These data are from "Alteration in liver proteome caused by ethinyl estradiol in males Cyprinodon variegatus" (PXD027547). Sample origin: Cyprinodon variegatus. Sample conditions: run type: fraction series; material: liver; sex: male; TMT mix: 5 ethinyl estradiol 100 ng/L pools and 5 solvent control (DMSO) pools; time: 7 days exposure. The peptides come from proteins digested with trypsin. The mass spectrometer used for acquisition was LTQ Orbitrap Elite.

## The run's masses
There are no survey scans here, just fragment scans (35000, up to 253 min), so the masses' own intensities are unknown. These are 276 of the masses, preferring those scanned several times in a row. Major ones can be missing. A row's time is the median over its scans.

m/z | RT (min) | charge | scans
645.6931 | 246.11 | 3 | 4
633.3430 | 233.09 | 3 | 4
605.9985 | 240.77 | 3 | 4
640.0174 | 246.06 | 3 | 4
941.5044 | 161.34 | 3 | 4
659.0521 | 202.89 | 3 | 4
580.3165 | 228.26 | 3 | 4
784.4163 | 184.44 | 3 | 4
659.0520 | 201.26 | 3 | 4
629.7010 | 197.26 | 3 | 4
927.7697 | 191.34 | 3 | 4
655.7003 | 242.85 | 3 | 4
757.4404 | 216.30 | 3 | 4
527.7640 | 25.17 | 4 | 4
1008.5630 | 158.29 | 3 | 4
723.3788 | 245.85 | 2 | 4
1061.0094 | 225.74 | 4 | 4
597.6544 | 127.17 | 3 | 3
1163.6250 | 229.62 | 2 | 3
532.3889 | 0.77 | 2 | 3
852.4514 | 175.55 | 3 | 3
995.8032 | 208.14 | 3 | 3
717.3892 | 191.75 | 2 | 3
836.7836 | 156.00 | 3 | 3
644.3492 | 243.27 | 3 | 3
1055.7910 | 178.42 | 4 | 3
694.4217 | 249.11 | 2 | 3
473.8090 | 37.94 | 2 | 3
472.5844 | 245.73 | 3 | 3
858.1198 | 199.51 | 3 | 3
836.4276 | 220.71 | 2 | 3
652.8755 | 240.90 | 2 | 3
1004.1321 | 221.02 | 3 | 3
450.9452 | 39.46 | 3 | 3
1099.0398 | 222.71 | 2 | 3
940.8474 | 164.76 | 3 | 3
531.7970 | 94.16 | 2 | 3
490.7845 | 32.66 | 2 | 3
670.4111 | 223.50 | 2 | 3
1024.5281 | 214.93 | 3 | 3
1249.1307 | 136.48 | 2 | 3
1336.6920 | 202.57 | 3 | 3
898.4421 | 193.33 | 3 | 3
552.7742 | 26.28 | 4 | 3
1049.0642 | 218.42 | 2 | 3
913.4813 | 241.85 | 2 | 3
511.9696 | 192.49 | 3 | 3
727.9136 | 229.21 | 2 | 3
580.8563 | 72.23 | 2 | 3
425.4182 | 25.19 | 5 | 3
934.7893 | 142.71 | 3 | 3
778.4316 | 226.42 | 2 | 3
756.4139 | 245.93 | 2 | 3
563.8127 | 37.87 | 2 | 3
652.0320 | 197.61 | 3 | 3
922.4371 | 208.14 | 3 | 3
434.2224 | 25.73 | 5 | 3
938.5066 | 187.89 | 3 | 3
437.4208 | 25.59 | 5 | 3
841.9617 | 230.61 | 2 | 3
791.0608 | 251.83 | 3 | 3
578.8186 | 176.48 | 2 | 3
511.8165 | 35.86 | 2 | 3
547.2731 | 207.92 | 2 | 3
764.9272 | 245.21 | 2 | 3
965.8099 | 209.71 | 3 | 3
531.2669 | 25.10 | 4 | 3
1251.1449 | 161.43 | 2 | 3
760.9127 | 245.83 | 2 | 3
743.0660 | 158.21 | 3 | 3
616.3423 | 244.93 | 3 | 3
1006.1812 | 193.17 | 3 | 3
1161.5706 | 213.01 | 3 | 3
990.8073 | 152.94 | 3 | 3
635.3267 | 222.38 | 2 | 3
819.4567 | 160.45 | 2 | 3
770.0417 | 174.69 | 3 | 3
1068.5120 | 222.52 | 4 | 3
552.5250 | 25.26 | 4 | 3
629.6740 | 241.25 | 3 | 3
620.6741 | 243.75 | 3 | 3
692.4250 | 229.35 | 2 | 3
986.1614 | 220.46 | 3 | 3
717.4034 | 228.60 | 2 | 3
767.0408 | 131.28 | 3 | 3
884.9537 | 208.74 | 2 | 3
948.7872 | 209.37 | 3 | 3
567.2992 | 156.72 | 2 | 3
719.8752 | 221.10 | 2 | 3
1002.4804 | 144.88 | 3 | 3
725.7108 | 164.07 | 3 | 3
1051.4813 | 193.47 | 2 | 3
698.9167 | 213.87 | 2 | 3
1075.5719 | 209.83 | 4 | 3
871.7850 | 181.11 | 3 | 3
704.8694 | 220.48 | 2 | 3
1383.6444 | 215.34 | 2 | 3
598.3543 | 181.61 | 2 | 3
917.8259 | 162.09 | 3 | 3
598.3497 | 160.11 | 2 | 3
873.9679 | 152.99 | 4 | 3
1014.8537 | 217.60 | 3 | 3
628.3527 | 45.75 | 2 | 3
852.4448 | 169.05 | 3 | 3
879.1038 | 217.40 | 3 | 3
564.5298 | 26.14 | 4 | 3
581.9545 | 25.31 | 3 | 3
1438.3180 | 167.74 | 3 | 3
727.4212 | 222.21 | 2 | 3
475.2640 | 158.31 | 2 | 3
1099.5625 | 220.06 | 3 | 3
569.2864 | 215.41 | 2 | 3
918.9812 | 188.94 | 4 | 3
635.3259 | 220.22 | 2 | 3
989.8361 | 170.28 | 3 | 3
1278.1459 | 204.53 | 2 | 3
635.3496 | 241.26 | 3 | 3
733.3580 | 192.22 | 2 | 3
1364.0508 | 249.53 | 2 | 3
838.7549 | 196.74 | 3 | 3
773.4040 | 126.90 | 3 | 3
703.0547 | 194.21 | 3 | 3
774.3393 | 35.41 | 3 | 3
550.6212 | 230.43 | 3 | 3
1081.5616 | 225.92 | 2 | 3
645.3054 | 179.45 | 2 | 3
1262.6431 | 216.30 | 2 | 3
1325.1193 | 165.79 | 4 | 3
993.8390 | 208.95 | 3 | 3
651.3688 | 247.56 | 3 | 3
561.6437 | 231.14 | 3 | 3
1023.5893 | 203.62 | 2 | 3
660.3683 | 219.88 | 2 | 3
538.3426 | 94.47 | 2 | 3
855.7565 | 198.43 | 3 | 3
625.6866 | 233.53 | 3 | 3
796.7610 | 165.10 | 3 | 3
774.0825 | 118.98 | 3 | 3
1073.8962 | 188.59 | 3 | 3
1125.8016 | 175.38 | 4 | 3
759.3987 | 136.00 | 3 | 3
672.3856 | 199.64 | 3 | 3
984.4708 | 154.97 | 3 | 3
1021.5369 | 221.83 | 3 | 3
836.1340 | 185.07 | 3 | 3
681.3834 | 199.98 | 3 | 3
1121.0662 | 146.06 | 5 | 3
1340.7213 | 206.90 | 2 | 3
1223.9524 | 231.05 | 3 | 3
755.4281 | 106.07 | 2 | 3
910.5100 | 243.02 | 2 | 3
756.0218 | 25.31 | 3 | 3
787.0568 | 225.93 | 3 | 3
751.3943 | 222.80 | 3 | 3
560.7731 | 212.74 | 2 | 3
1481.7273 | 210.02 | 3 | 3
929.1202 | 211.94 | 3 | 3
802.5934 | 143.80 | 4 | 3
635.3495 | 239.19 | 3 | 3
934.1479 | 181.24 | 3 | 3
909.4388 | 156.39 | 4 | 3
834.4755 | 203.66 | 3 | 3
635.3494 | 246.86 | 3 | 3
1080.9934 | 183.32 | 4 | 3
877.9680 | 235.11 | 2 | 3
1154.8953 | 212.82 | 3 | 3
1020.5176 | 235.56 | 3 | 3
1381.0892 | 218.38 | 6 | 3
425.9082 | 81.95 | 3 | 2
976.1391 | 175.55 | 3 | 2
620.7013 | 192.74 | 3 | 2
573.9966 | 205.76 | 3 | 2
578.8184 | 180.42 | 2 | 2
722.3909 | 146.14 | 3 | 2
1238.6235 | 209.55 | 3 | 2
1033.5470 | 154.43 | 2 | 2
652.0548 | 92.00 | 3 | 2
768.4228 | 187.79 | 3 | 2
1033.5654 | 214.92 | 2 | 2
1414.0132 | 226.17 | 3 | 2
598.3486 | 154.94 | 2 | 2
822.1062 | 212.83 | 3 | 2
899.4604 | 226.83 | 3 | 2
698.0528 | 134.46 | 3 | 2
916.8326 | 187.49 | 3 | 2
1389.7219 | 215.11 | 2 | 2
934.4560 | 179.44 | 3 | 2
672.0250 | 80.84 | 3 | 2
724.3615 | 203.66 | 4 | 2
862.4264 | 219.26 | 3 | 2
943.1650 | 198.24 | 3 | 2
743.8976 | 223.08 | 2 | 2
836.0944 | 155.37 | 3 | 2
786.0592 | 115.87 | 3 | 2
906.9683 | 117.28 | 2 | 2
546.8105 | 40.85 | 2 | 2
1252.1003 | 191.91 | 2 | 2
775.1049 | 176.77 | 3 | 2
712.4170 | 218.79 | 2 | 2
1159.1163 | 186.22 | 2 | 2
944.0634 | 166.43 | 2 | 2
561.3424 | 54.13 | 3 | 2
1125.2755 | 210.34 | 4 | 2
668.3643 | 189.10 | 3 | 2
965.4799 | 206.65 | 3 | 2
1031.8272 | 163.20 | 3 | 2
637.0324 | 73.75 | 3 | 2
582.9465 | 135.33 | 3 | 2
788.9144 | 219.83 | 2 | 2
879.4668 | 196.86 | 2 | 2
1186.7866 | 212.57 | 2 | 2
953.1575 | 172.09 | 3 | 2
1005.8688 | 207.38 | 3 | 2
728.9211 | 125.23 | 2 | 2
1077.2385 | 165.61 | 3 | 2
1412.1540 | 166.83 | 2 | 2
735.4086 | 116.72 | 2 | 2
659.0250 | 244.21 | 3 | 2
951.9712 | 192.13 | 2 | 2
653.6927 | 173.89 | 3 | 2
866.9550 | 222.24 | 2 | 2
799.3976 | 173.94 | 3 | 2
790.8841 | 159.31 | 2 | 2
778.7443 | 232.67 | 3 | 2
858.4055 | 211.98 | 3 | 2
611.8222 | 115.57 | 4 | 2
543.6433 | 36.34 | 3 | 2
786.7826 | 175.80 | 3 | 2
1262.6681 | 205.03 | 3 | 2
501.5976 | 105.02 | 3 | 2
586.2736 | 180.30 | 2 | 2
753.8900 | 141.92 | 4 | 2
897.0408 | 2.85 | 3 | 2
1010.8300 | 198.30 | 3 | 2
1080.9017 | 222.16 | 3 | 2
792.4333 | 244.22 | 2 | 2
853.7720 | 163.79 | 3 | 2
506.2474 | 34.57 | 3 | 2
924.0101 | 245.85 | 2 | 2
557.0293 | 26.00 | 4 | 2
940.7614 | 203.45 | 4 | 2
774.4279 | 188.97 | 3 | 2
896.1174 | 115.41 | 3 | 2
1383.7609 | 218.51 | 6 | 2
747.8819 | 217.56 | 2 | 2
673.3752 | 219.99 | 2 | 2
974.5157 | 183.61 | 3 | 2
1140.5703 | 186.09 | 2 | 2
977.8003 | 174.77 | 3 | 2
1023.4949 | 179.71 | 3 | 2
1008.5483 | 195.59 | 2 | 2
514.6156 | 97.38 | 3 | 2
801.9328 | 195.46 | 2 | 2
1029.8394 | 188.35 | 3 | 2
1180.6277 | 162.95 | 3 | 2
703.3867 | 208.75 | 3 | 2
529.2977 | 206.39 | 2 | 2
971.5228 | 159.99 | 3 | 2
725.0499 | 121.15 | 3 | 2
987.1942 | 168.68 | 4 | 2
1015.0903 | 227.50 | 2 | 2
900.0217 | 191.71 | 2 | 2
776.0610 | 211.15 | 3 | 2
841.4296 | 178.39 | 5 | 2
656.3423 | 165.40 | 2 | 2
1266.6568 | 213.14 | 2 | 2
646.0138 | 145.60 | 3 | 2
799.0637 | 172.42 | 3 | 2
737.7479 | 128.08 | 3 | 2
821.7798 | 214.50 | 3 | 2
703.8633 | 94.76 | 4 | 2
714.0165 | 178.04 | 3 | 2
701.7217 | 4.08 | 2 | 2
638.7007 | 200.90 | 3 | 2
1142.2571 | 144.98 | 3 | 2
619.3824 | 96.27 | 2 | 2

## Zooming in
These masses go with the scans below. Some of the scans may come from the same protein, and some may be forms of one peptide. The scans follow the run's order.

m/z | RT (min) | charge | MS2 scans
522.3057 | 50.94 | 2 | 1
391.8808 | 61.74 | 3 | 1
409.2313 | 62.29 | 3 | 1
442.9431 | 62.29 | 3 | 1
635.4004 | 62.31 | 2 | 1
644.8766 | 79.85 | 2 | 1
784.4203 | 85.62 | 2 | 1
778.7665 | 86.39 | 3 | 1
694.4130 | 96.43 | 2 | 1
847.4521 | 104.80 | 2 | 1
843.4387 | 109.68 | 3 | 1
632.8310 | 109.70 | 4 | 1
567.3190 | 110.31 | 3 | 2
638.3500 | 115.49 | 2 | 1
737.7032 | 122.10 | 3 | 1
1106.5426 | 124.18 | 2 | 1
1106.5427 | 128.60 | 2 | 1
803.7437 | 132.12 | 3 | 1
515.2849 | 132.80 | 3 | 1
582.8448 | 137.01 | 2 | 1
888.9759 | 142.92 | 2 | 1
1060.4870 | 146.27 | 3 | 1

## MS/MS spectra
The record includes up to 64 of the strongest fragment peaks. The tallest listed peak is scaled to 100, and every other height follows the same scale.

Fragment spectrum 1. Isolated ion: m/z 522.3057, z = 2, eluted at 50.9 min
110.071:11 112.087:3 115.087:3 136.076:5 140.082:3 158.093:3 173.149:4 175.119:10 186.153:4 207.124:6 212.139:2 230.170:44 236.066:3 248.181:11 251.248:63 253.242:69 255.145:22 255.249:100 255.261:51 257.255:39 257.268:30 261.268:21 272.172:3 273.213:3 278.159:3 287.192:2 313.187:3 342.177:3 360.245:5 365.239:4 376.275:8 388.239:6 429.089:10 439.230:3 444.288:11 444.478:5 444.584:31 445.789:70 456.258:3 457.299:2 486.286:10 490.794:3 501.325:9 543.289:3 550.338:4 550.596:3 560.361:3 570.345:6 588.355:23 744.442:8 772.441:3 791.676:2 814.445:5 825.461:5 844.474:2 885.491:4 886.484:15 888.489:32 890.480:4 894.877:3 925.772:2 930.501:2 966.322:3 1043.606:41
Peak identities: 175.12 y1 +R, 272.17 y2 +P, 456.26 y4 +PS, 543.29 y5 +S, 287.19 b1 +[TMT6plex]-G, 388.24 b2 +T, 501.33 b3 +L, 588.36 b4 +S, 772.44 b6 +PS, 158.09 y1-NH3, 255.15 y2-NH3, 342.18 y3-NH3, 439.23 y4-NH3, 570.35 b4-H2O, 360.25 a2, 560.36 a4, 744.44 a6, 1043.61 parent, 112.09 imm(R-NH3), 230.17 cleaved tag
Best match: [TMT6plex]-GTLSPSPR, probable, 90%
Source protein: OCIA domain-containing protein 1 (OCIAD1, A0A3Q2EFX9)

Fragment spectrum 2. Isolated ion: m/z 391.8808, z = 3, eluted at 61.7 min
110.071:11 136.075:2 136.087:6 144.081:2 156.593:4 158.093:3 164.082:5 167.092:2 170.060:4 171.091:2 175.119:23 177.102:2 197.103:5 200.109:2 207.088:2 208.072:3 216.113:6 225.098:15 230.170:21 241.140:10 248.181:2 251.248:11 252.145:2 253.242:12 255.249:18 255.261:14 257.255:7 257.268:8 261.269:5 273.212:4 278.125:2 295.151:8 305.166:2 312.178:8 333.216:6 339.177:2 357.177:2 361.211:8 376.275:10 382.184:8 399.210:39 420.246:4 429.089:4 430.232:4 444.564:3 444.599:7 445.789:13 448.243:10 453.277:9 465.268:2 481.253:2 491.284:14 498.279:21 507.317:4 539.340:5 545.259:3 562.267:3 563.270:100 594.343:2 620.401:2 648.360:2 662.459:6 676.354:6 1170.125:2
Peak identities: 175.12 y1 +R, 312.18 y2 +H, 156.59 y2 2+, 399.21 y3 +S, 200.11 y3 2+, 498.28 y4 +V, 361.21 b1 +[TMT6plex]-M, 448.24 b2 +S, 563.27 b3 +D, 676.35 b4 +I, 158.09 y1-NH3, 295.15 y2-NH3, 382.18 y3-NH3, 481.25 y4-NH3, 430.23 b2-H2O, 545.26 b3-H2O, 333.22 a1, 420.25 a2, 648.36 a4, 197.10 int(SH-CO), 207.09 int(SH-H2O), 225.10 int(SH), 110.07 imm(H), 230.17 cleaved tag
Best match: [TMT6plex]-MSDIVSHR, secure, 99%
Source protein: a variant or close relative of Cytochrome P450 4V2 (A0A3Q2E6G6)

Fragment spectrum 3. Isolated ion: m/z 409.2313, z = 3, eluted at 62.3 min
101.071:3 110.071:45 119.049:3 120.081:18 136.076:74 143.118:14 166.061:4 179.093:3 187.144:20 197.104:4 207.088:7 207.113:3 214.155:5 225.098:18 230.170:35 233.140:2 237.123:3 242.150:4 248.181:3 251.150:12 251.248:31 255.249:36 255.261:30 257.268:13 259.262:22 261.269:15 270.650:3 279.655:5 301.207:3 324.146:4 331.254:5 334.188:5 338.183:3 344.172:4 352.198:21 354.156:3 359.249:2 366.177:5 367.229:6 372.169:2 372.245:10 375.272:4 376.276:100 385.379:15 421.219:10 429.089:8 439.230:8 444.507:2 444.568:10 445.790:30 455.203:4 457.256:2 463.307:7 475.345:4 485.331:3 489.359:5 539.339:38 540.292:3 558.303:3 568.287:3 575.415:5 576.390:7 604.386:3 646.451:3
Peak identities: 376.28 y1 +K[TMT6plex], 539.34 y2 +Y, 352.20 b3 +TLH, 439.23 b4 +S, 359.25 y1-NH3, 334.19 b3-H2O, 421.22 b4-H2O, 568.29 b5-H2O, 187.14 a2, 197.10 int(HS-CO), 207.09 int(HS-H2O), 225.10 int(HS), 251.15 int(LH), 338.18 int(LHS), 354.16 int(HSF-H2O), 372.17 int(HSF), 110.07 imm(H), 120.08 imm(F), 136.08 imm(Y), 230.17 cleaved tag
Best match: TLHSFTYK[TMT6plex], probable, 95%
Source protein: Cytochrome P450 4V2 (A0A3Q2E6G6)

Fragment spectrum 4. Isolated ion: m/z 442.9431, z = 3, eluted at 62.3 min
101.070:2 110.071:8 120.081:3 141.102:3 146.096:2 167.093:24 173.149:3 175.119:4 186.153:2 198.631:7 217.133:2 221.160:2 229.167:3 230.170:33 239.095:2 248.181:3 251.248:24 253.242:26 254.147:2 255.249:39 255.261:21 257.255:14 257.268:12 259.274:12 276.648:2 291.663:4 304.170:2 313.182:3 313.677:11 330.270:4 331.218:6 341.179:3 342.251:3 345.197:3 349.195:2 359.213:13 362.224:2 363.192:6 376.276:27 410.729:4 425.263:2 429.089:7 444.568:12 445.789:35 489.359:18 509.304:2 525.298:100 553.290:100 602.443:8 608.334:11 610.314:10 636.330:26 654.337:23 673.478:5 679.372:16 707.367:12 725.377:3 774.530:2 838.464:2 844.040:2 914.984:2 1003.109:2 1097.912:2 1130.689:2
Peak identities: 376.28 y1 +K[TMT6plex], 489.36 y2 +L, 602.44 y3 +L, 673.48 y4 +A, 774.53 y5 +T, 359.21 b1 +[TMT6plex]-E, 553.29 b2 +H[Carbamidomethyl], 654.34 b3 +T, 725.38 b4 +A, 363.19 b4 2+, 838.46 b5 +L, 636.33 b3-H2O, 707.37 b4-H2O, 410.73 b5-H2O 2+, 331.22 a1, 525.30 a2, 110.07 imm(H), 230.17 cleaved tag
Best match: [TMT6plex]-EH[Carbamidomethyl]TALLK[TMT6plex], favoured, 75%
Source protein: Large ribosomal subunit protein eL33 (A0A3Q2G7M4), if the peptide is right

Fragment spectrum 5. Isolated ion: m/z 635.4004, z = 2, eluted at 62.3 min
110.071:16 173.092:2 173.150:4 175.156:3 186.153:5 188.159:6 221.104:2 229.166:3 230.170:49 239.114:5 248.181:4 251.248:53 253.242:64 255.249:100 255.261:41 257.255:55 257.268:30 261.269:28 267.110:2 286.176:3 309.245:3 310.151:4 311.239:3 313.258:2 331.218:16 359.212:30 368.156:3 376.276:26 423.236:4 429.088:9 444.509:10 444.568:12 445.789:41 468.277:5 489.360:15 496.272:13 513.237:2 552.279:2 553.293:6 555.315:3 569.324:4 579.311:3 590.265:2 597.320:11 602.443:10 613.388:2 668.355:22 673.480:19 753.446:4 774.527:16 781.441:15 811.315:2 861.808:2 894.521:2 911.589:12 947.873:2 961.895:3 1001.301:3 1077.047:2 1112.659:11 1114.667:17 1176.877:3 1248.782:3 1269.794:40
Peak identities: 376.28 y1 +K[TMT6plex], 489.36 y2 +L, 602.44 y3 +L, 673.48 y4 +A, 774.53 y5 +T, 911.59 y6 +H, 359.21 b1 +[TMT6plex]-E, 496.27 b2 +H, 597.32 b3 +T, 668.36 b4 +A, 781.44 b5 +L, 894.52 b6 +L, 579.31 b3-H2O, 331.22 a1, 468.28 a2, 569.32 a3, 753.45 a5, 1269.79 parent, 286.18 int(TAL), 310.15 int(HTA), 423.24 int(HTAL), 110.07 imm(H), 230.17 cleaved tag
Best match: [TMT6plex]-EHTALLK[TMT6plex], secure, 99%
Source protein: Large ribosomal subunit protein eL33 (A0A3Q2G7M4)

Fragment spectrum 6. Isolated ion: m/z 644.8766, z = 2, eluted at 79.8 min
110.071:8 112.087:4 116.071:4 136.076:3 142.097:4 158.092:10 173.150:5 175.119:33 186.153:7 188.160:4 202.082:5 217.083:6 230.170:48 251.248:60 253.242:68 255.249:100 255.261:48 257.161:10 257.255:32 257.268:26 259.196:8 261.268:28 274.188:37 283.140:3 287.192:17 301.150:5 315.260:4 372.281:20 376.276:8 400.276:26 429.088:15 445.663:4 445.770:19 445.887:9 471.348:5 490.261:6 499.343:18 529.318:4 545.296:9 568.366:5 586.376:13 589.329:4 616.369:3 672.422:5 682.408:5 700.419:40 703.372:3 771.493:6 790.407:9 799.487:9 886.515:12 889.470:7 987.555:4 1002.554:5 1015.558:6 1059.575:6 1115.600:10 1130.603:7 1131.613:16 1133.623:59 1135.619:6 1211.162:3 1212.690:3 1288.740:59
Peak identities: 175.12 y1 +R, 274.19 y2 +V, 490.26 y4 +SE, 589.33 y5 +V, 703.37 y6 +N, 790.41 y7 +S, 889.47 y8 +V, 1002.55 y9 +I, 287.19 b1 +[TMT6plex]-G, 400.28 b2 +I, 499.34 b3 +V, 586.38 b4 +S, 700.42 b5 +N, 799.49 b6 +V, 886.52 b7 +S, 1015.56 b8 +E, 158.09 y1-NH3, 257.16 y2-NH3, 568.37 b4-H2O, 682.41 b5-H2O, 259.20 a1, 372.28 a2, 471.35 a3, 672.42 a5, 771.49 a6, 1288.74 parent, 283.14 int(VSN-H2O), 301.15 int(VSN), 112.09 imm(R-NH3), 230.17 cleaved tag
Best match: [TMT6plex]-GIVSNVSEVR, secure, 99%
Source protein: Ecm29 proteasome adaptor and scaffold (A0A3Q2G802)

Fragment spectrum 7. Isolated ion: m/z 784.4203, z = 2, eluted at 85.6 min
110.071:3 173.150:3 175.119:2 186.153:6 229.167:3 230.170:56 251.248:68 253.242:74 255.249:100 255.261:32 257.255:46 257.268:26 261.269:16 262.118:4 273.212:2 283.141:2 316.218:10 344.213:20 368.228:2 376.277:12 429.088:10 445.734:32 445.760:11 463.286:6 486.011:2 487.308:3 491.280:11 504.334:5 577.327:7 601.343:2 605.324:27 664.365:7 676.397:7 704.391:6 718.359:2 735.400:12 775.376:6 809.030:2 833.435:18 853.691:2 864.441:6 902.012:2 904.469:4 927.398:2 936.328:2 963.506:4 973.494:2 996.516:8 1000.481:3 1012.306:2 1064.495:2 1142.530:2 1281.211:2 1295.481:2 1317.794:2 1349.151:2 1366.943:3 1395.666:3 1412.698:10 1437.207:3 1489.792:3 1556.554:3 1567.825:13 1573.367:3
Peak identities: 376.28 y1 +K[TMT6plex], 504.33 y2 +Q, 664.37 y3 +C[Carbamidomethyl], 735.40 y4 +A, 864.44 y5 +E, 963.51 y6 +V, 344.21 b1 +[TMT6plex]-N, 491.28 b2 +F, 605.32 b3 +N, 704.39 b4 +V, 833.44 b5 +E, 904.47 b6 +A, 1064.50 b7 +C[Carbamidomethyl], 487.31 y2-NH3, 316.22 a1, 463.29 a2, 577.33 a3, 676.40 a4, 1567.83 parent, 230.17 cleaved tag
Best match: [TMT6plex]-NFNVEAC[Carbamidomethyl]QK[TMT6plex], secure, 99%
Source protein: Cytochrome P450 4V2 (A0A3Q2E6G6)

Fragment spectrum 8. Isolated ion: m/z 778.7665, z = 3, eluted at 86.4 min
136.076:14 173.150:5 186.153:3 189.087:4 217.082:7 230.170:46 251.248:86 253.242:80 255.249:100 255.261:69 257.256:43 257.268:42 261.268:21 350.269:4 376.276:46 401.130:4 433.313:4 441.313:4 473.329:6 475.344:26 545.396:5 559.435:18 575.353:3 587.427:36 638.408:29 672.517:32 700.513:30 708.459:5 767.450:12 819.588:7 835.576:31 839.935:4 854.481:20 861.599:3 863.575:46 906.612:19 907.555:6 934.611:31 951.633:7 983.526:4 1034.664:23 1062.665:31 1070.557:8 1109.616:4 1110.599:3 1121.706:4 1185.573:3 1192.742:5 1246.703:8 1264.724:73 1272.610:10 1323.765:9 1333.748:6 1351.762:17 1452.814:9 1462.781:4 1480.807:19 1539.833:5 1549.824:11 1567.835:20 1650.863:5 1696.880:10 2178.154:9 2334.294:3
Peak identities: 376.28 y1 +K[TMT6plex], 475.34 y2 +V, 638.41 y3 +Y, 767.45 y4 +E, 854.48 y5 +S, 983.53 y6 +E, 1070.56 y7 +S, 1185.57 y8 +D, 1272.61 y9 +S, 587.43 b1 +[TMT6plex]-K[TMT6plex], 700.51 b2 +I, 863.58 b3 +Y, 934.61 b4 +A, 1062.67 b5 +Q, 575.35 b6 2+ +S, 1264.72 b7 +D, 1351.76 b8 +S, 1480.81 b9 +E, 1567.84 b10 +S, 1696.88 b11 +E, 1333.75 b8-H2O, 1462.78 b9-H2O, 1549.82 b10-H2O, 839.94 b11-H2O 2+, 559.44 a1, 672.52 a2, 835.58 a3, 906.61 a4, 1323.77 a8, 1452.81 a9, 1539.83 a10, 2334.29 parent, 189.09 int(SE-CO), 217.08 int(SE), 136.08 imm(Y), 230.17 cleaved tag
Best match: [TMT6plex]-K[TMT6plex]IYAQSDSESEYVK[TMT6plex], secure, 99%
Source protein: Cytochrome P450 4V2 (A0A3Q2E6G6)

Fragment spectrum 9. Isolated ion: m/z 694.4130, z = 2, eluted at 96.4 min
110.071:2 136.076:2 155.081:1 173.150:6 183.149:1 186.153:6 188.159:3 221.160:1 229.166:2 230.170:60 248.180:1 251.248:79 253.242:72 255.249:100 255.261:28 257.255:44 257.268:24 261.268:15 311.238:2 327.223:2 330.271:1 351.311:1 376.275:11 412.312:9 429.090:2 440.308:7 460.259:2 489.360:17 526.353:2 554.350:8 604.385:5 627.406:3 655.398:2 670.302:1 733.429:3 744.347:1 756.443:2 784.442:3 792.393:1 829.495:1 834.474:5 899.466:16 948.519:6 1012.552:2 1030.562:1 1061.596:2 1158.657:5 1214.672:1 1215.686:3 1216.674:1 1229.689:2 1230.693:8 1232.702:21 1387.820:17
Peak identities: 376.28 y1 +K[TMT6plex], 489.36 y2 +L, 604.39 y3 +D, 733.43 y4 +E, 834.47 y5 +T, 948.52 y6 +N, 1061.60 y7 +I, 327.22 b1 +[TMT6plex]-P, 440.31 b2 +I, 554.35 b3 +N, 655.40 b4 +T, 784.44 b5 +E, 899.47 b6 +D, 1012.55 b7 +L, 412.31 a2, 526.35 a3, 627.41 a4, 756.44 a5, 1387.82 parent, 230.17 cleaved tag
Best match: [TMT6plex]-PINTEDLK[TMT6plex], secure, 99%
Source protein: Cytochrome P450 4V2 (A0A3Q2E6G6)

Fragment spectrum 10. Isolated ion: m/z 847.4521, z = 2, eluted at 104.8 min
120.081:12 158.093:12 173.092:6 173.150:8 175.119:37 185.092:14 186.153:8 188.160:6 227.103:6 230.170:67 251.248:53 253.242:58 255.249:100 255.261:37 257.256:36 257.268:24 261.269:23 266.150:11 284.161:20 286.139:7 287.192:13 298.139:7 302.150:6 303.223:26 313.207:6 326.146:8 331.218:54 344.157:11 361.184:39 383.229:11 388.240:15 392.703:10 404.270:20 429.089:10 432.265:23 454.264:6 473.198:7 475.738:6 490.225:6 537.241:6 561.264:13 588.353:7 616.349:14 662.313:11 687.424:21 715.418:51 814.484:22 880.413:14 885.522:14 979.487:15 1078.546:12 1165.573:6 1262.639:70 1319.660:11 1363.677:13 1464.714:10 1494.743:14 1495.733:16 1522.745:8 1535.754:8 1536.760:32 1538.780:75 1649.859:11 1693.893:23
Peak identities: 175.12 y1 +R, 361.18 y3 +GE, 490.23 y4 +E, 561.26 y5 +A, 662.31 y6 +T, 880.41 y8 +AF, 979.49 y9 +V, 1078.55 y10 +V, 1165.57 y11 +S, 1262.64 y12 +P, 1363.68 y13 +T, 331.22 b1 +[TMT6plex]-T, 432.27 b2 +T, 616.35 b4 +PS, 715.42 b5 +V, 814.48 b6 +V, 885.52 b7 +A, 158.09 y1-NH3, 344.16 y3-NH3, 473.20 y4-NH3, 303.22 a1, 404.27 a2, 588.35 a4, 687.42 a5, 1693.89 parent, 266.15 int(PSV-H2O), 284.16 int(PSV), 286.14 int(TPS), 383.23 int(PSVV), 454.26 int(PSVVA), 120.08 imm(F), 230.17 cleaved tag
Best match: [TMT6plex]-TTPSVVAFTAEGER, secure, 99%
Source protein: Stress-70 protein, mitochondrial (A0A3Q2G7D8)

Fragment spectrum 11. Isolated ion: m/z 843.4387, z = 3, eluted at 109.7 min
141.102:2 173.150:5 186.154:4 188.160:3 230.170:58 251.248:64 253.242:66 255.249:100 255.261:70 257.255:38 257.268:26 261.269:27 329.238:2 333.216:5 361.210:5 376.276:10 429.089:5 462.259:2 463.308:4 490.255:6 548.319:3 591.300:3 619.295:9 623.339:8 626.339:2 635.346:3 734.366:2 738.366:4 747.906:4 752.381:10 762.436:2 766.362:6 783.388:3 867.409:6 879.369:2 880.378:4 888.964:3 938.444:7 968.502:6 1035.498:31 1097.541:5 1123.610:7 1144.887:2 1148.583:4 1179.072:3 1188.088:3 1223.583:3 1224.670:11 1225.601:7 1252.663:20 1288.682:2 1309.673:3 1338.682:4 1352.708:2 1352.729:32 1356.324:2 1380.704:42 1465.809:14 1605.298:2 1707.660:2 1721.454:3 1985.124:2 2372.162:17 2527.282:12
Peak identities: 376.28 y1 +K[TMT6plex], 463.31 y2 +S, 623.34 y3 +C[Carbamidomethyl], 752.38 y4 +E, 867.41 y5 +D, 938.44 y6 +A, 1035.50 y7 +P, 1148.58 y8 +L, 361.21 b1 +[TMT6plex]-M, 490.26 b2 +E, 619.30 b3 +E, 766.36 b4 +F, 1252.66 b6 +K[TMT6plex]E, 888.96 b11 2+, 734.37 y4-H2O, 333.22 a1, 462.26 a2, 591.30 a3, 738.37 a4, 1224.67 a6, 762.44 int(FK[TMT6plex]EQ), 230.17 cleaved tag
Best match: [TMT6plex]-MEEFK[TMT6plex]EQLPADEC[Carbamidomethyl]SK[TMT6plex], secure, 99%
Source protein: Stress-70 protein, mitochondrial (A0A3Q2G7D8)

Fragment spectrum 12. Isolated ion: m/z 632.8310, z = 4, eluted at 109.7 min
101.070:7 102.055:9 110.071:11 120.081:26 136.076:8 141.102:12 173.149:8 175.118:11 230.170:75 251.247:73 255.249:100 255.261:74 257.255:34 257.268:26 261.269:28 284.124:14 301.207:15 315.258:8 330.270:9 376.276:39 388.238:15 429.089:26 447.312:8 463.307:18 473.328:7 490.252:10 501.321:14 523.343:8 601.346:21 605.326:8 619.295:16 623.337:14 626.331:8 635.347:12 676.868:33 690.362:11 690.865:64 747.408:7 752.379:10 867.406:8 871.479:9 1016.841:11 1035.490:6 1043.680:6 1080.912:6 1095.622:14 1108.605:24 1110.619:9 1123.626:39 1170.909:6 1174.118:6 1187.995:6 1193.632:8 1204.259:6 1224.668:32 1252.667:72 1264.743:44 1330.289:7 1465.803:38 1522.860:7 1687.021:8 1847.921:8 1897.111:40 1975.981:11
Same neutral mass as scan 11, at another charge and at about the same time. The peaks in common include scan 11's b3, b6, y1, y2, y3, y4, y5 and y7.
Peak identities: 376.28 y1 +K[TMT6plex], 463.31 y2 +S, 623.34 y3 +C[Carbamidomethyl], 752.38 y4 +E, 867.41 y5 +D, 1035.49 y7 +PA, 490.25 b2 +[TMT6plex]-ME, 619.30 b3 +E, 1123.63 b5 +FK[TMT6plex], 1252.67 b6 +E, 690.87 b7 2+ +Q, 747.41 b8 2+ +L, 605.33 y3-H2O, 1095.62 a5, 1224.67 a6, 284.12 int(PAD), 101.07 imm(Q), 102.06 imm(E), 120.08 imm(F), 230.17 cleaved tag
Best match: [TMT6plex]-MEEFK[TMT6plex]EQLPADEC[Carbamidomethyl]SK[TMT6plex], secure, 99%
Source protein: Stress-70 protein, mitochondrial (A0A3Q2G7D8)

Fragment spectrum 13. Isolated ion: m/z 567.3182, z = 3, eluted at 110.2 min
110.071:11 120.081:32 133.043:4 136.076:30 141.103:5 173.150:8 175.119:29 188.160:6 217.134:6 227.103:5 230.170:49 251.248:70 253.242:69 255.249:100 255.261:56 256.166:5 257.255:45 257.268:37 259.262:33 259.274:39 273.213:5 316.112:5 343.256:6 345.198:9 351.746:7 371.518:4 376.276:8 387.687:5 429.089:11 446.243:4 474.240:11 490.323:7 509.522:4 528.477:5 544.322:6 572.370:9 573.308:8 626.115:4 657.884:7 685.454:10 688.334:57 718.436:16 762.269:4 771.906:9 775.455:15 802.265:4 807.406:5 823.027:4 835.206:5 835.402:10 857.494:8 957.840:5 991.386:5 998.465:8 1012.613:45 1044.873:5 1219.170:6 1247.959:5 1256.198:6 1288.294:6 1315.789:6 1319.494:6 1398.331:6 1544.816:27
Peak identities: 175.12 y1 +R, 351.75 y4 2+ +LGK[TMT6plex], 1012.61 y6 +FY, 345.20 b1 +[TMT6plex]-D, 474.24 b2 +E, 573.31 b3 +V, 688.33 b4 +D, 835.40 b5 +F, 998.47 b6 +Y, 572.37 y3-NH3, 685.45 y4-NH3, 446.24 a2, 807.41 a5, 120.08 imm(F), 136.08 imm(Y), 230.17 cleaved tag
Best match: [TMT6plex]-DEVDFYLGK[TMT6plex]R, secure, 99%
Source protein: Large ribosomal subunit protein eL33 (A0A3Q2G7M4)

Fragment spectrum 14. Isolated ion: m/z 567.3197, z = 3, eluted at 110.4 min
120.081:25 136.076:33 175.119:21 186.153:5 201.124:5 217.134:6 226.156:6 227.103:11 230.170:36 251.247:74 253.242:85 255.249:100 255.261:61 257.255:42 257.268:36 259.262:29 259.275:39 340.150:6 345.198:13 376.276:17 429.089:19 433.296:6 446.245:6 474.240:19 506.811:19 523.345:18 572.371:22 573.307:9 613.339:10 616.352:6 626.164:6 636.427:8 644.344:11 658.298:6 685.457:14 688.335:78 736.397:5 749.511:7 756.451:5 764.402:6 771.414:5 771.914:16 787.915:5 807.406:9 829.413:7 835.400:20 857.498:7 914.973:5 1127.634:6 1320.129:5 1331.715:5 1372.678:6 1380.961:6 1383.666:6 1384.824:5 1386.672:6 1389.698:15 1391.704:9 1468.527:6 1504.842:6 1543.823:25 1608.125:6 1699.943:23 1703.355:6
The same precursor as scan 13 and at about the same time. The peaks in common include scan 13's b1, b2, b3, b4, b5 and y1.
Peak identities: 175.12 y1 +R, 506.81 y6 2+, 1127.63 y7 +D, 345.20 b1 +[TMT6plex]-D, 474.24 b2 +E, 573.31 b3 +V, 688.34 b4 +D, 835.40 b5 +F, 572.37 y3-NH3, 685.46 y4-NH3, 446.25 a2, 807.41 a5, 1699.94 parent, 120.08 imm(F), 136.08 imm(Y), 230.17 cleaved tag
Best match: [TMT6plex]-DEVDFYLGK[TMT6plex]R, secure, 99%
Source protein: Large ribosomal subunit protein eL33 (A0A3Q2G7M4)

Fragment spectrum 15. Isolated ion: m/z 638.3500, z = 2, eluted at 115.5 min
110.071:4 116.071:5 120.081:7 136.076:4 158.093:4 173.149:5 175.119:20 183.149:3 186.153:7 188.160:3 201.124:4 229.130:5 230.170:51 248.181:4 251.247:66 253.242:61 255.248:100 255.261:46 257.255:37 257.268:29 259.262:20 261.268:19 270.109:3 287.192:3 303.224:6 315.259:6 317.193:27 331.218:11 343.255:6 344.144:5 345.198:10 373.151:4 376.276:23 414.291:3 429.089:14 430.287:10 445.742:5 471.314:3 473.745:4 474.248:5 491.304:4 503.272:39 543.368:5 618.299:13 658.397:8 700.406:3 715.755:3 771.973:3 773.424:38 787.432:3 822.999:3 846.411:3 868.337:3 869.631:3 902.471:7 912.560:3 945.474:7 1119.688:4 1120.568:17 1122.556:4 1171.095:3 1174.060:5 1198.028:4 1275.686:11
Peak identities: 175.12 y1 +R, 317.19 y3 +AA, 503.27 y4 +W, 618.30 y5 +D, 846.41 y7 +LD, 945.47 y8 +V, 331.22 b1 +[TMT6plex]-T, 430.29 b2 +V, 543.37 b3 +L, 658.40 b4 +D, 773.42 b5 +D, 158.09 y1-NH3, 229.13 y2-NH3, 303.22 a1, 1275.69 parent, 344.14 int(LDD), 373.15 int(DWA), 230.17 cleaved tag
Best match: [TMT6plex]-TVLDDWAAR, secure, 99%
Source protein: Myeloid differentiation primary response protein MyD88 (A0A3Q2DIB3)

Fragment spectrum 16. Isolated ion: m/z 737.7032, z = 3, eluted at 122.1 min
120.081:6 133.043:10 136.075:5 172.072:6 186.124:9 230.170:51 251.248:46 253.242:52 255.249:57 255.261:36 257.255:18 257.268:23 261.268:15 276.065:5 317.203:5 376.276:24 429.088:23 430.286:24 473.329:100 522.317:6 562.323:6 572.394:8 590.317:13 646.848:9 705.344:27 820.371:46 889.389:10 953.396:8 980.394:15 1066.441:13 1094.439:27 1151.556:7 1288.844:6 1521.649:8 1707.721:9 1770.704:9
Peak identities: 376.28 y1 +K[TMT6plex], 473.33 y2 +P, 572.39 y3 +V, 317.20 b1 +[TMT6plex]-S, 430.29 b2 +L, 590.32 b3 +C[Carbamidomethyl], 705.34 b4 +D, 820.37 b5 +D, 980.39 b6 +C[Carbamidomethyl], 1094.44 b7 +N, 562.32 a3, 172.07 int(NG), 276.07 int(C[Carbamidomethyl]D), 120.08 imm(F), 133.04 imm(C(cam)), 230.17 cleaved tag
Best match: [TMT6plex]-SLC[Carbamidomethyl]DDC[Carbamidomethyl]NINGFNVPK[TMT6plex], secure, 99%
Source protein: Cytochrome P450 4V2 (A0A3Q2E6G6)

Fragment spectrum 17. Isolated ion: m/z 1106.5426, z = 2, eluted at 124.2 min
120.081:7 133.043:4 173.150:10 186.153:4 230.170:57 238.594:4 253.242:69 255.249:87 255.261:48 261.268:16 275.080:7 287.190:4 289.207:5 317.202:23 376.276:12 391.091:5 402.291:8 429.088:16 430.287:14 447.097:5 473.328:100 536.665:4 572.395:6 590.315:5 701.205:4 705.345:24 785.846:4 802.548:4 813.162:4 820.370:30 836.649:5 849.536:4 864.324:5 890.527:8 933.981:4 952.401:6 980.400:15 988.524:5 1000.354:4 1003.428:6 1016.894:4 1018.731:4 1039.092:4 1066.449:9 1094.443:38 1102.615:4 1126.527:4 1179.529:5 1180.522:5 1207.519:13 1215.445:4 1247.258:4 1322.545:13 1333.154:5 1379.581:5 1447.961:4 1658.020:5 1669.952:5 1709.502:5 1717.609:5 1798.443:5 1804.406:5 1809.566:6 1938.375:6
Compared with scan 16, the neutral mass is about 0.98 Da heavier. The peaks in common include scan 16's b3, b4, b5, b6, b7, y1, y2 and y3.
Peak identities: 376.28 y1 +K[TMT6plex], 473.33 y2 +P, 572.40 y3 +V, 890.53 y6 +GFN, 317.20 b1 +[TMT6plex]-S, 430.29 b2 +L, 590.32 b3 +C[Carbamidomethyl], 705.35 b4 +D, 820.37 b5 +D, 980.40 b6 +C[Carbamidomethyl], 1094.44 b7 +N, 1207.52 b8 +I, 1322.55 b9 +N[Deamidated], 1379.58 b10 +G, 988.52 y7-NH3, 289.21 a1, 402.29 a2, 952.40 a6, 1066.45 a7, 1179.53 a8, 275.08 int(C[Carbamidomethyl]N), 391.09 int(C[Carbamidomethyl]DD), 120.08 imm(F), 133.04 imm(C(cam)), 230.17 cleaved tag, 1180.52 a8 isotope
Best match: [TMT6plex]-SLC[Carbamidomethyl]DDC[Carbamidomethyl]NIN[Deamidated]GFNVPK[TMT6plex], probable, 90%
Source protein: Cytochrome P450 4V2 (A0A3Q2E6G6)

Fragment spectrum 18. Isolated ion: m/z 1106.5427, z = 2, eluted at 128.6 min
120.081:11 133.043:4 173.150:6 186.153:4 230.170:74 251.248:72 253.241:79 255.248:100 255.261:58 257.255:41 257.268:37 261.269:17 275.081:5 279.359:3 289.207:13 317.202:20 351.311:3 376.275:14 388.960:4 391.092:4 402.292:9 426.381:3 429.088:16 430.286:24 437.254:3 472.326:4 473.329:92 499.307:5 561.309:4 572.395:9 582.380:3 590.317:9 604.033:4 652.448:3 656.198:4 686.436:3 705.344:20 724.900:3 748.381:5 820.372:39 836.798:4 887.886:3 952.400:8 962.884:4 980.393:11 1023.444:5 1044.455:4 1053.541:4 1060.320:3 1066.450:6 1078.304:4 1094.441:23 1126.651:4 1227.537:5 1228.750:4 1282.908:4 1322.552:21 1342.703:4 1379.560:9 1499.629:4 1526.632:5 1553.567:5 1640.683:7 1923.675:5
The same precursor as scan 17, but 4 min later. Shared peaks include scan 17's b5, b6, b7, b9, b10, y1, y2 and y3.
Peak identities: 376.28 y1 +K[TMT6plex], 473.33 y2 +P, 572.40 y3 +V, 686.44 y4 +N, 317.20 b1 +[TMT6plex]-S, 430.29 b2 +L, 590.32 b3 +C[Carbamidomethyl], 705.34 b4 +D, 820.37 b5 +D, 980.39 b6 +C[Carbamidomethyl], 1094.44 b7 +N, 1322.55 b9 +IN[Deamidated], 1379.56 b10 +G, 1526.63 b11 +F, 1640.68 b12 +N, 289.21 a1, 402.29 a2, 952.40 a6, 1066.45 a7, 391.09 int(C[Carbamidomethyl]DD), 120.08 imm(F), 133.04 imm(C(cam)), 230.17 cleaved tag
Best match: [TMT6plex]-SLC[Carbamidomethyl]DDC[Carbamidomethyl]NIN[Deamidated]GFNVPK[TMT6plex], secure, 98%
Source protein: Cytochrome P450 4V2 (A0A3Q2E6G6)

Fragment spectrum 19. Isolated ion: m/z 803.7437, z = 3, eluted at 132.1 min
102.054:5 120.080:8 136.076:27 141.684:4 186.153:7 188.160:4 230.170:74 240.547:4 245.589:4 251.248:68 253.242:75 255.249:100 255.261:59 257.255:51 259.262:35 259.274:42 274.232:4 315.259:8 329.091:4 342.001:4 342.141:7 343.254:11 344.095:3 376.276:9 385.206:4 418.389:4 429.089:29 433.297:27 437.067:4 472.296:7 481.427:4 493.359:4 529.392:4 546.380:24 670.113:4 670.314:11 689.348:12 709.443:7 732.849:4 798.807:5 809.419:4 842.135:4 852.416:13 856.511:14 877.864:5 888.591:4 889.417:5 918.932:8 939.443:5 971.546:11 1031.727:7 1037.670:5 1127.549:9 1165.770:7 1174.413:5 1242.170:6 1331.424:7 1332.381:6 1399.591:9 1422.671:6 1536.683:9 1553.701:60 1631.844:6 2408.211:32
Peak identities: 376.28 y1 +K[TMT6plex], 433.30 y2 +G, 546.38 y3 +L, 709.44 y4 +Y, 856.51 y5 +F, 971.55 y6 +D, 343.25 b1 +[TMT6plex]-L, 472.30 b2 +E, 689.35 b4 +GC[Carbamidomethyl], 852.42 b5 +Y, 939.44 b6 +S, 670.31 b9 2+ +RDE, 1553.70 b11 +VD, 1536.68 b11-NH3, 315.26 a1, 102.05 imm(E), 120.08 imm(F), 136.08 imm(Y), 230.17 cleaved tag
Best match: [TMT6plex]-LEGC[Carbamidomethyl]YSRDEVDFYLGK[TMT6plex], secure, 99%
Source protein: Large ribosomal subunit protein eL33 (A0A3Q2G7M4)

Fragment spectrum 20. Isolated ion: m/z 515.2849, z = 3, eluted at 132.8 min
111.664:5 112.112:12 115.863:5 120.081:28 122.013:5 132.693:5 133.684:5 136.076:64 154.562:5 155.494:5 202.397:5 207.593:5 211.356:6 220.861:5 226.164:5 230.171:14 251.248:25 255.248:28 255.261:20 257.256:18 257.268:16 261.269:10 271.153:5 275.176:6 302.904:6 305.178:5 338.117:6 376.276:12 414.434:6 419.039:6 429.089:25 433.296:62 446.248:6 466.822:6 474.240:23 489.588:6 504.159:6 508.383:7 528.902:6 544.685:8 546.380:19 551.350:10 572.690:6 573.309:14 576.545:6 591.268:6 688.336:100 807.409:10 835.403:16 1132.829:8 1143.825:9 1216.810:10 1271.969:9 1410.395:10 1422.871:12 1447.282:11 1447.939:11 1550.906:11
Relative to scan 13, the neutral mass is about 156.10 Da lighter. The peaks in common include scan 13's b2, b3, b4 and b5.
Peak identities: 376.28 y1 +K[TMT6plex], 433.30 y2 +G, 546.38 y3 +L, 474.24 b2 +[TMT6plex]-DE, 573.31 b3 +V, 688.34 b4 +D, 835.40 b5 +F, 446.25 a2, 807.41 a5, 120.08 imm(F), 136.08 imm(Y), 230.17 cleaved tag
Best match: [TMT6plex]-DEVDFYLGK[TMT6plex], secure, 99%
Source protein: Large ribosomal subunit protein eL33 (A0A3Q2G7M4)

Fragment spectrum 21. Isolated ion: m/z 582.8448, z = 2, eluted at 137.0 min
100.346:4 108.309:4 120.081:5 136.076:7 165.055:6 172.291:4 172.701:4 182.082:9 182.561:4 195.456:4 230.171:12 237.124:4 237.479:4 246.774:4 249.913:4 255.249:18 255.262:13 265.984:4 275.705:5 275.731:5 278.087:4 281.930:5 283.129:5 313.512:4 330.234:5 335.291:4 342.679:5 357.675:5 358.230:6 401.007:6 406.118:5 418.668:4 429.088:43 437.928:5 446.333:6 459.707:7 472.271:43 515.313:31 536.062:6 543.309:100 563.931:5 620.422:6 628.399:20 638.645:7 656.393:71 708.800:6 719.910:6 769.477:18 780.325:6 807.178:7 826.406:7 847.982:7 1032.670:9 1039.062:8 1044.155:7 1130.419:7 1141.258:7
Peak identities: 182.08 y1 +Y, 283.13 y2 +T, 358.23 b2 +[TMT6plex]-GA, 472.27 b3 +N, 543.31 b4 +A, 656.39 b5 +I, 769.48 b6 +I, 330.23 a2, 515.31 a4, 628.40 a5, 136.08 imm(Y), 230.17 cleaved tag
Best match: [TMT6plex]-GANAIIITY, secure, 99%
Source protein: Cytochrome P450 4V2 (A0A3Q2E6G6)

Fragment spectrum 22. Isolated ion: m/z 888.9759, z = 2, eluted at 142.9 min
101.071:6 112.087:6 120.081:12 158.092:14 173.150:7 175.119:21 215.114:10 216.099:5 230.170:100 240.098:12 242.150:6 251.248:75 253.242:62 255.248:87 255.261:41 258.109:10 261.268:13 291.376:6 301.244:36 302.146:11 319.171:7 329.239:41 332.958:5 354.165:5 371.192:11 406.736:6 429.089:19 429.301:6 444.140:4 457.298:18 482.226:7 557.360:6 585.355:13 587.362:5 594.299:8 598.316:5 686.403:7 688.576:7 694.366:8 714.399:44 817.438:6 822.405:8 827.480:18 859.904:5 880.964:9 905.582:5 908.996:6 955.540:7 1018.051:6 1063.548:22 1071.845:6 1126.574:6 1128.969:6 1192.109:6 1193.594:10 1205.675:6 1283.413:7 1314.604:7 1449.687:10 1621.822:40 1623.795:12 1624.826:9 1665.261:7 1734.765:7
Peak identities: 175.12 y1 +R, 319.17 y3 +SG, 594.30 y6 +FGA, 822.41 y8 +EV, 1063.55 y10 +LQ, 329.24 b1 +[TMT6plex]-V, 457.30 b2 +Q, 585.36 b3 +Q, 714.40 b4 +E, 827.48 b5 +L, 955.54 b6 +Q, 158.09 y1-NH3, 215.11 y2-NH3, 302.15 y3-NH3, 301.24 a1, 429.30 a2, 557.36 a3, 686.40 a4, 216.10 int(GAS), 371.19 int(QEL), 101.07 imm(Q), 112.09 imm(R-NH3), 120.08 imm(F), 230.17 cleaved tag
Best match: [TMT6plex]-VQQELQEVFGASGR, secure, 99%
Source protein: Cytochrome P450 4V2 (A0A3Q2E6G6)

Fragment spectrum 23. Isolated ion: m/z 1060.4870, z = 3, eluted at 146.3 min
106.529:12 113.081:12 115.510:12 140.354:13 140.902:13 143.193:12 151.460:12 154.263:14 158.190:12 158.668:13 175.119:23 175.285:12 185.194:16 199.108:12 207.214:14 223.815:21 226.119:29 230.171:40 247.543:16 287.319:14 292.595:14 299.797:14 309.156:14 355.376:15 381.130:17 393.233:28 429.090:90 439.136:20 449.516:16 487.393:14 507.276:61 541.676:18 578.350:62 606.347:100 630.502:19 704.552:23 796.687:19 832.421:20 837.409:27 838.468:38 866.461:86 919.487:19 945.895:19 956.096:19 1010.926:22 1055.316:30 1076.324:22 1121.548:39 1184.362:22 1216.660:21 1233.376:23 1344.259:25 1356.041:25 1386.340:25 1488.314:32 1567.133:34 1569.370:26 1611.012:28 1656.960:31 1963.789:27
Peak identities: 175.12 y1 +R, 837.41 y6, 1121.55 y9 +GNI, 393.23 b1 +[TMT6plex]-Y, 507.28 b2 +N, 606.35 b3 +V, 866.46 b5 +PY, 578.35 a3, 838.47 a5, 230.17 cleaved tag
Best match: [TMT6plex]-YNVPYPQM[Oxidation]YSNDPEN[Deamidated]GNIFNC[Carbamidomethyl]IQR, favoured, 70%
Source protein: Glutathione S-transferase 3, mitochondrial (A0A3Q2DYN7), if the peptide is right

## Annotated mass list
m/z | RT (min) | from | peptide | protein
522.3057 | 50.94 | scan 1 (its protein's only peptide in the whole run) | [TMT6plex]-GTLSPSPR | OCIAD1 (rests on one peptide)
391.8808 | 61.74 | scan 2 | [TMT6plex]-MSDIVSHR | a variant or close relative of Cytochrome P450 4V2 (A0A3Q2E6G6)
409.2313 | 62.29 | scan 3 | TLHSFTYK[TMT6plex] | Cytochrome P450 4V2 (A0A3Q2E6G6)
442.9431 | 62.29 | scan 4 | [TMT6plex]-EH[Carbamidomethyl]TALLK[TMT6plex] (uncertain) | Large ribosomal subunit protein eL33 (A0A3Q2G7M4), if the peptide is right
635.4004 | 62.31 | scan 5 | [TMT6plex]-EHTALLK[TMT6plex] | Large ribosomal subunit protein eL33 (A0A3Q2G7M4)
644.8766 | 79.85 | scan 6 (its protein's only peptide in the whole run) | [TMT6plex]-GIVSNVSEVR | Ecm29 proteasome adaptor and scaffold (A0A3Q2G802) (rests on one peptide)
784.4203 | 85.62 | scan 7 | [TMT6plex]-NFNVEAC[Carbamidomethyl]QK[TMT6plex] | Cytochrome P450 4V2 (A0A3Q2E6G6)
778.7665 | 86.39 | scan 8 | [TMT6plex]-K[TMT6plex]IYAQSDSESEYVK[TMT6plex] | Cytochrome P450 4V2 (A0A3Q2E6G6)
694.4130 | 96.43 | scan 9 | [TMT6plex]-PINTEDLK[TMT6plex] | Cytochrome P450 4V2 (A0A3Q2E6G6)
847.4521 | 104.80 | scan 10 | [TMT6plex]-TTPSVVAFTAEGER | Stress-70 protein, mitochondrial (A0A3Q2G7D8)
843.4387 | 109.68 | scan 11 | [TMT6plex]-MEEFK[TMT6plex]EQLPADEC[Carbamidomethyl]SK[TMT6plex] | Stress-70 protein, mitochondrial (A0A3Q2G7D8)
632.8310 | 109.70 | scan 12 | [TMT6plex]-MEEFK[TMT6plex]EQLPADEC[Carbamidomethyl]SK[TMT6plex] | Stress-70 protein, mitochondrial (A0A3Q2G7D8)
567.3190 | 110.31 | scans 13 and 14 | [TMT6plex]-DEVDFYLGK[TMT6plex]R | Large ribosomal subunit protein eL33 (A0A3Q2G7M4)
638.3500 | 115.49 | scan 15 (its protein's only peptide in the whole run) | [TMT6plex]-TVLDDWAAR | Myeloid differentiation primary response protein MyD88 (A0A3Q2DIB3) (rests on one peptide)
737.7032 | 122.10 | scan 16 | [TMT6plex]-SLC[Carbamidomethyl]DDC[Carbamidomethyl]NINGFNVPK[TMT6plex] | Cytochrome P450 4V2 (A0A3Q2E6G6)
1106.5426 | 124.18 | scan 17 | [TMT6plex]-SLC[Carbamidomethyl]DDC[Carbamidomethyl]NIN[Deamidated]GFNVPK[TMT6plex] | Cytochrome P450 4V2 (A0A3Q2E6G6)
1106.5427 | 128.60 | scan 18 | [TMT6plex]-SLC[Carbamidomethyl]DDC[Carbamidomethyl]NIN[Deamidated]GFNVPK[TMT6plex] | Cytochrome P450 4V2 (A0A3Q2E6G6)
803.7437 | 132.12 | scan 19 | [TMT6plex]-LEGC[Carbamidomethyl]YSRDEVDFYLGK[TMT6plex] | Large ribosomal subunit protein eL33 (A0A3Q2G7M4)
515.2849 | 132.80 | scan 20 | [TMT6plex]-DEVDFYLGK[TMT6plex] | Large ribosomal subunit protein eL33 (A0A3Q2G7M4)
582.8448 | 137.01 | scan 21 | [TMT6plex]-GANAIIITY | Cytochrome P450 4V2 (A0A3Q2E6G6)
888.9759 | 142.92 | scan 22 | [TMT6plex]-VQQELQEVFGASGR | Cytochrome P450 4V2 (A0A3Q2E6G6)
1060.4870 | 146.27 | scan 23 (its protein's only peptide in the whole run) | [TMT6plex]-YNVPYPQM[Oxidation]YSNDPEN[Deamidated]GNIFNC[Carbamidomethyl]IQR (uncertain) | Glutathione S-transferase 3, mitochondrial (A0A3Q2DYN7), if the peptide is right (rests on one peptide)

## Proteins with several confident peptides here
- Scans 2, 3, 7, 8, 9, 16, 17, 18, 21 and 22: 8 peptides of Cytochrome P450 4V2 (A0A3Q2E6G6) or of its close relatives.
- Scans 5, 13, 14, 19 and 20: 4 peptides of Large ribosomal subunit protein eL33 (A0A3Q2G7M4). These scans cover residues 23-46 of its 110 residues. Scan 4 may belong here too.
- Scans 10, 11 and 12: 2 peptides of Stress-70 protein, mitochondrial (A0A3Q2G7D8). These scans cover residues 85-98 and 595-609 of its 687 residues.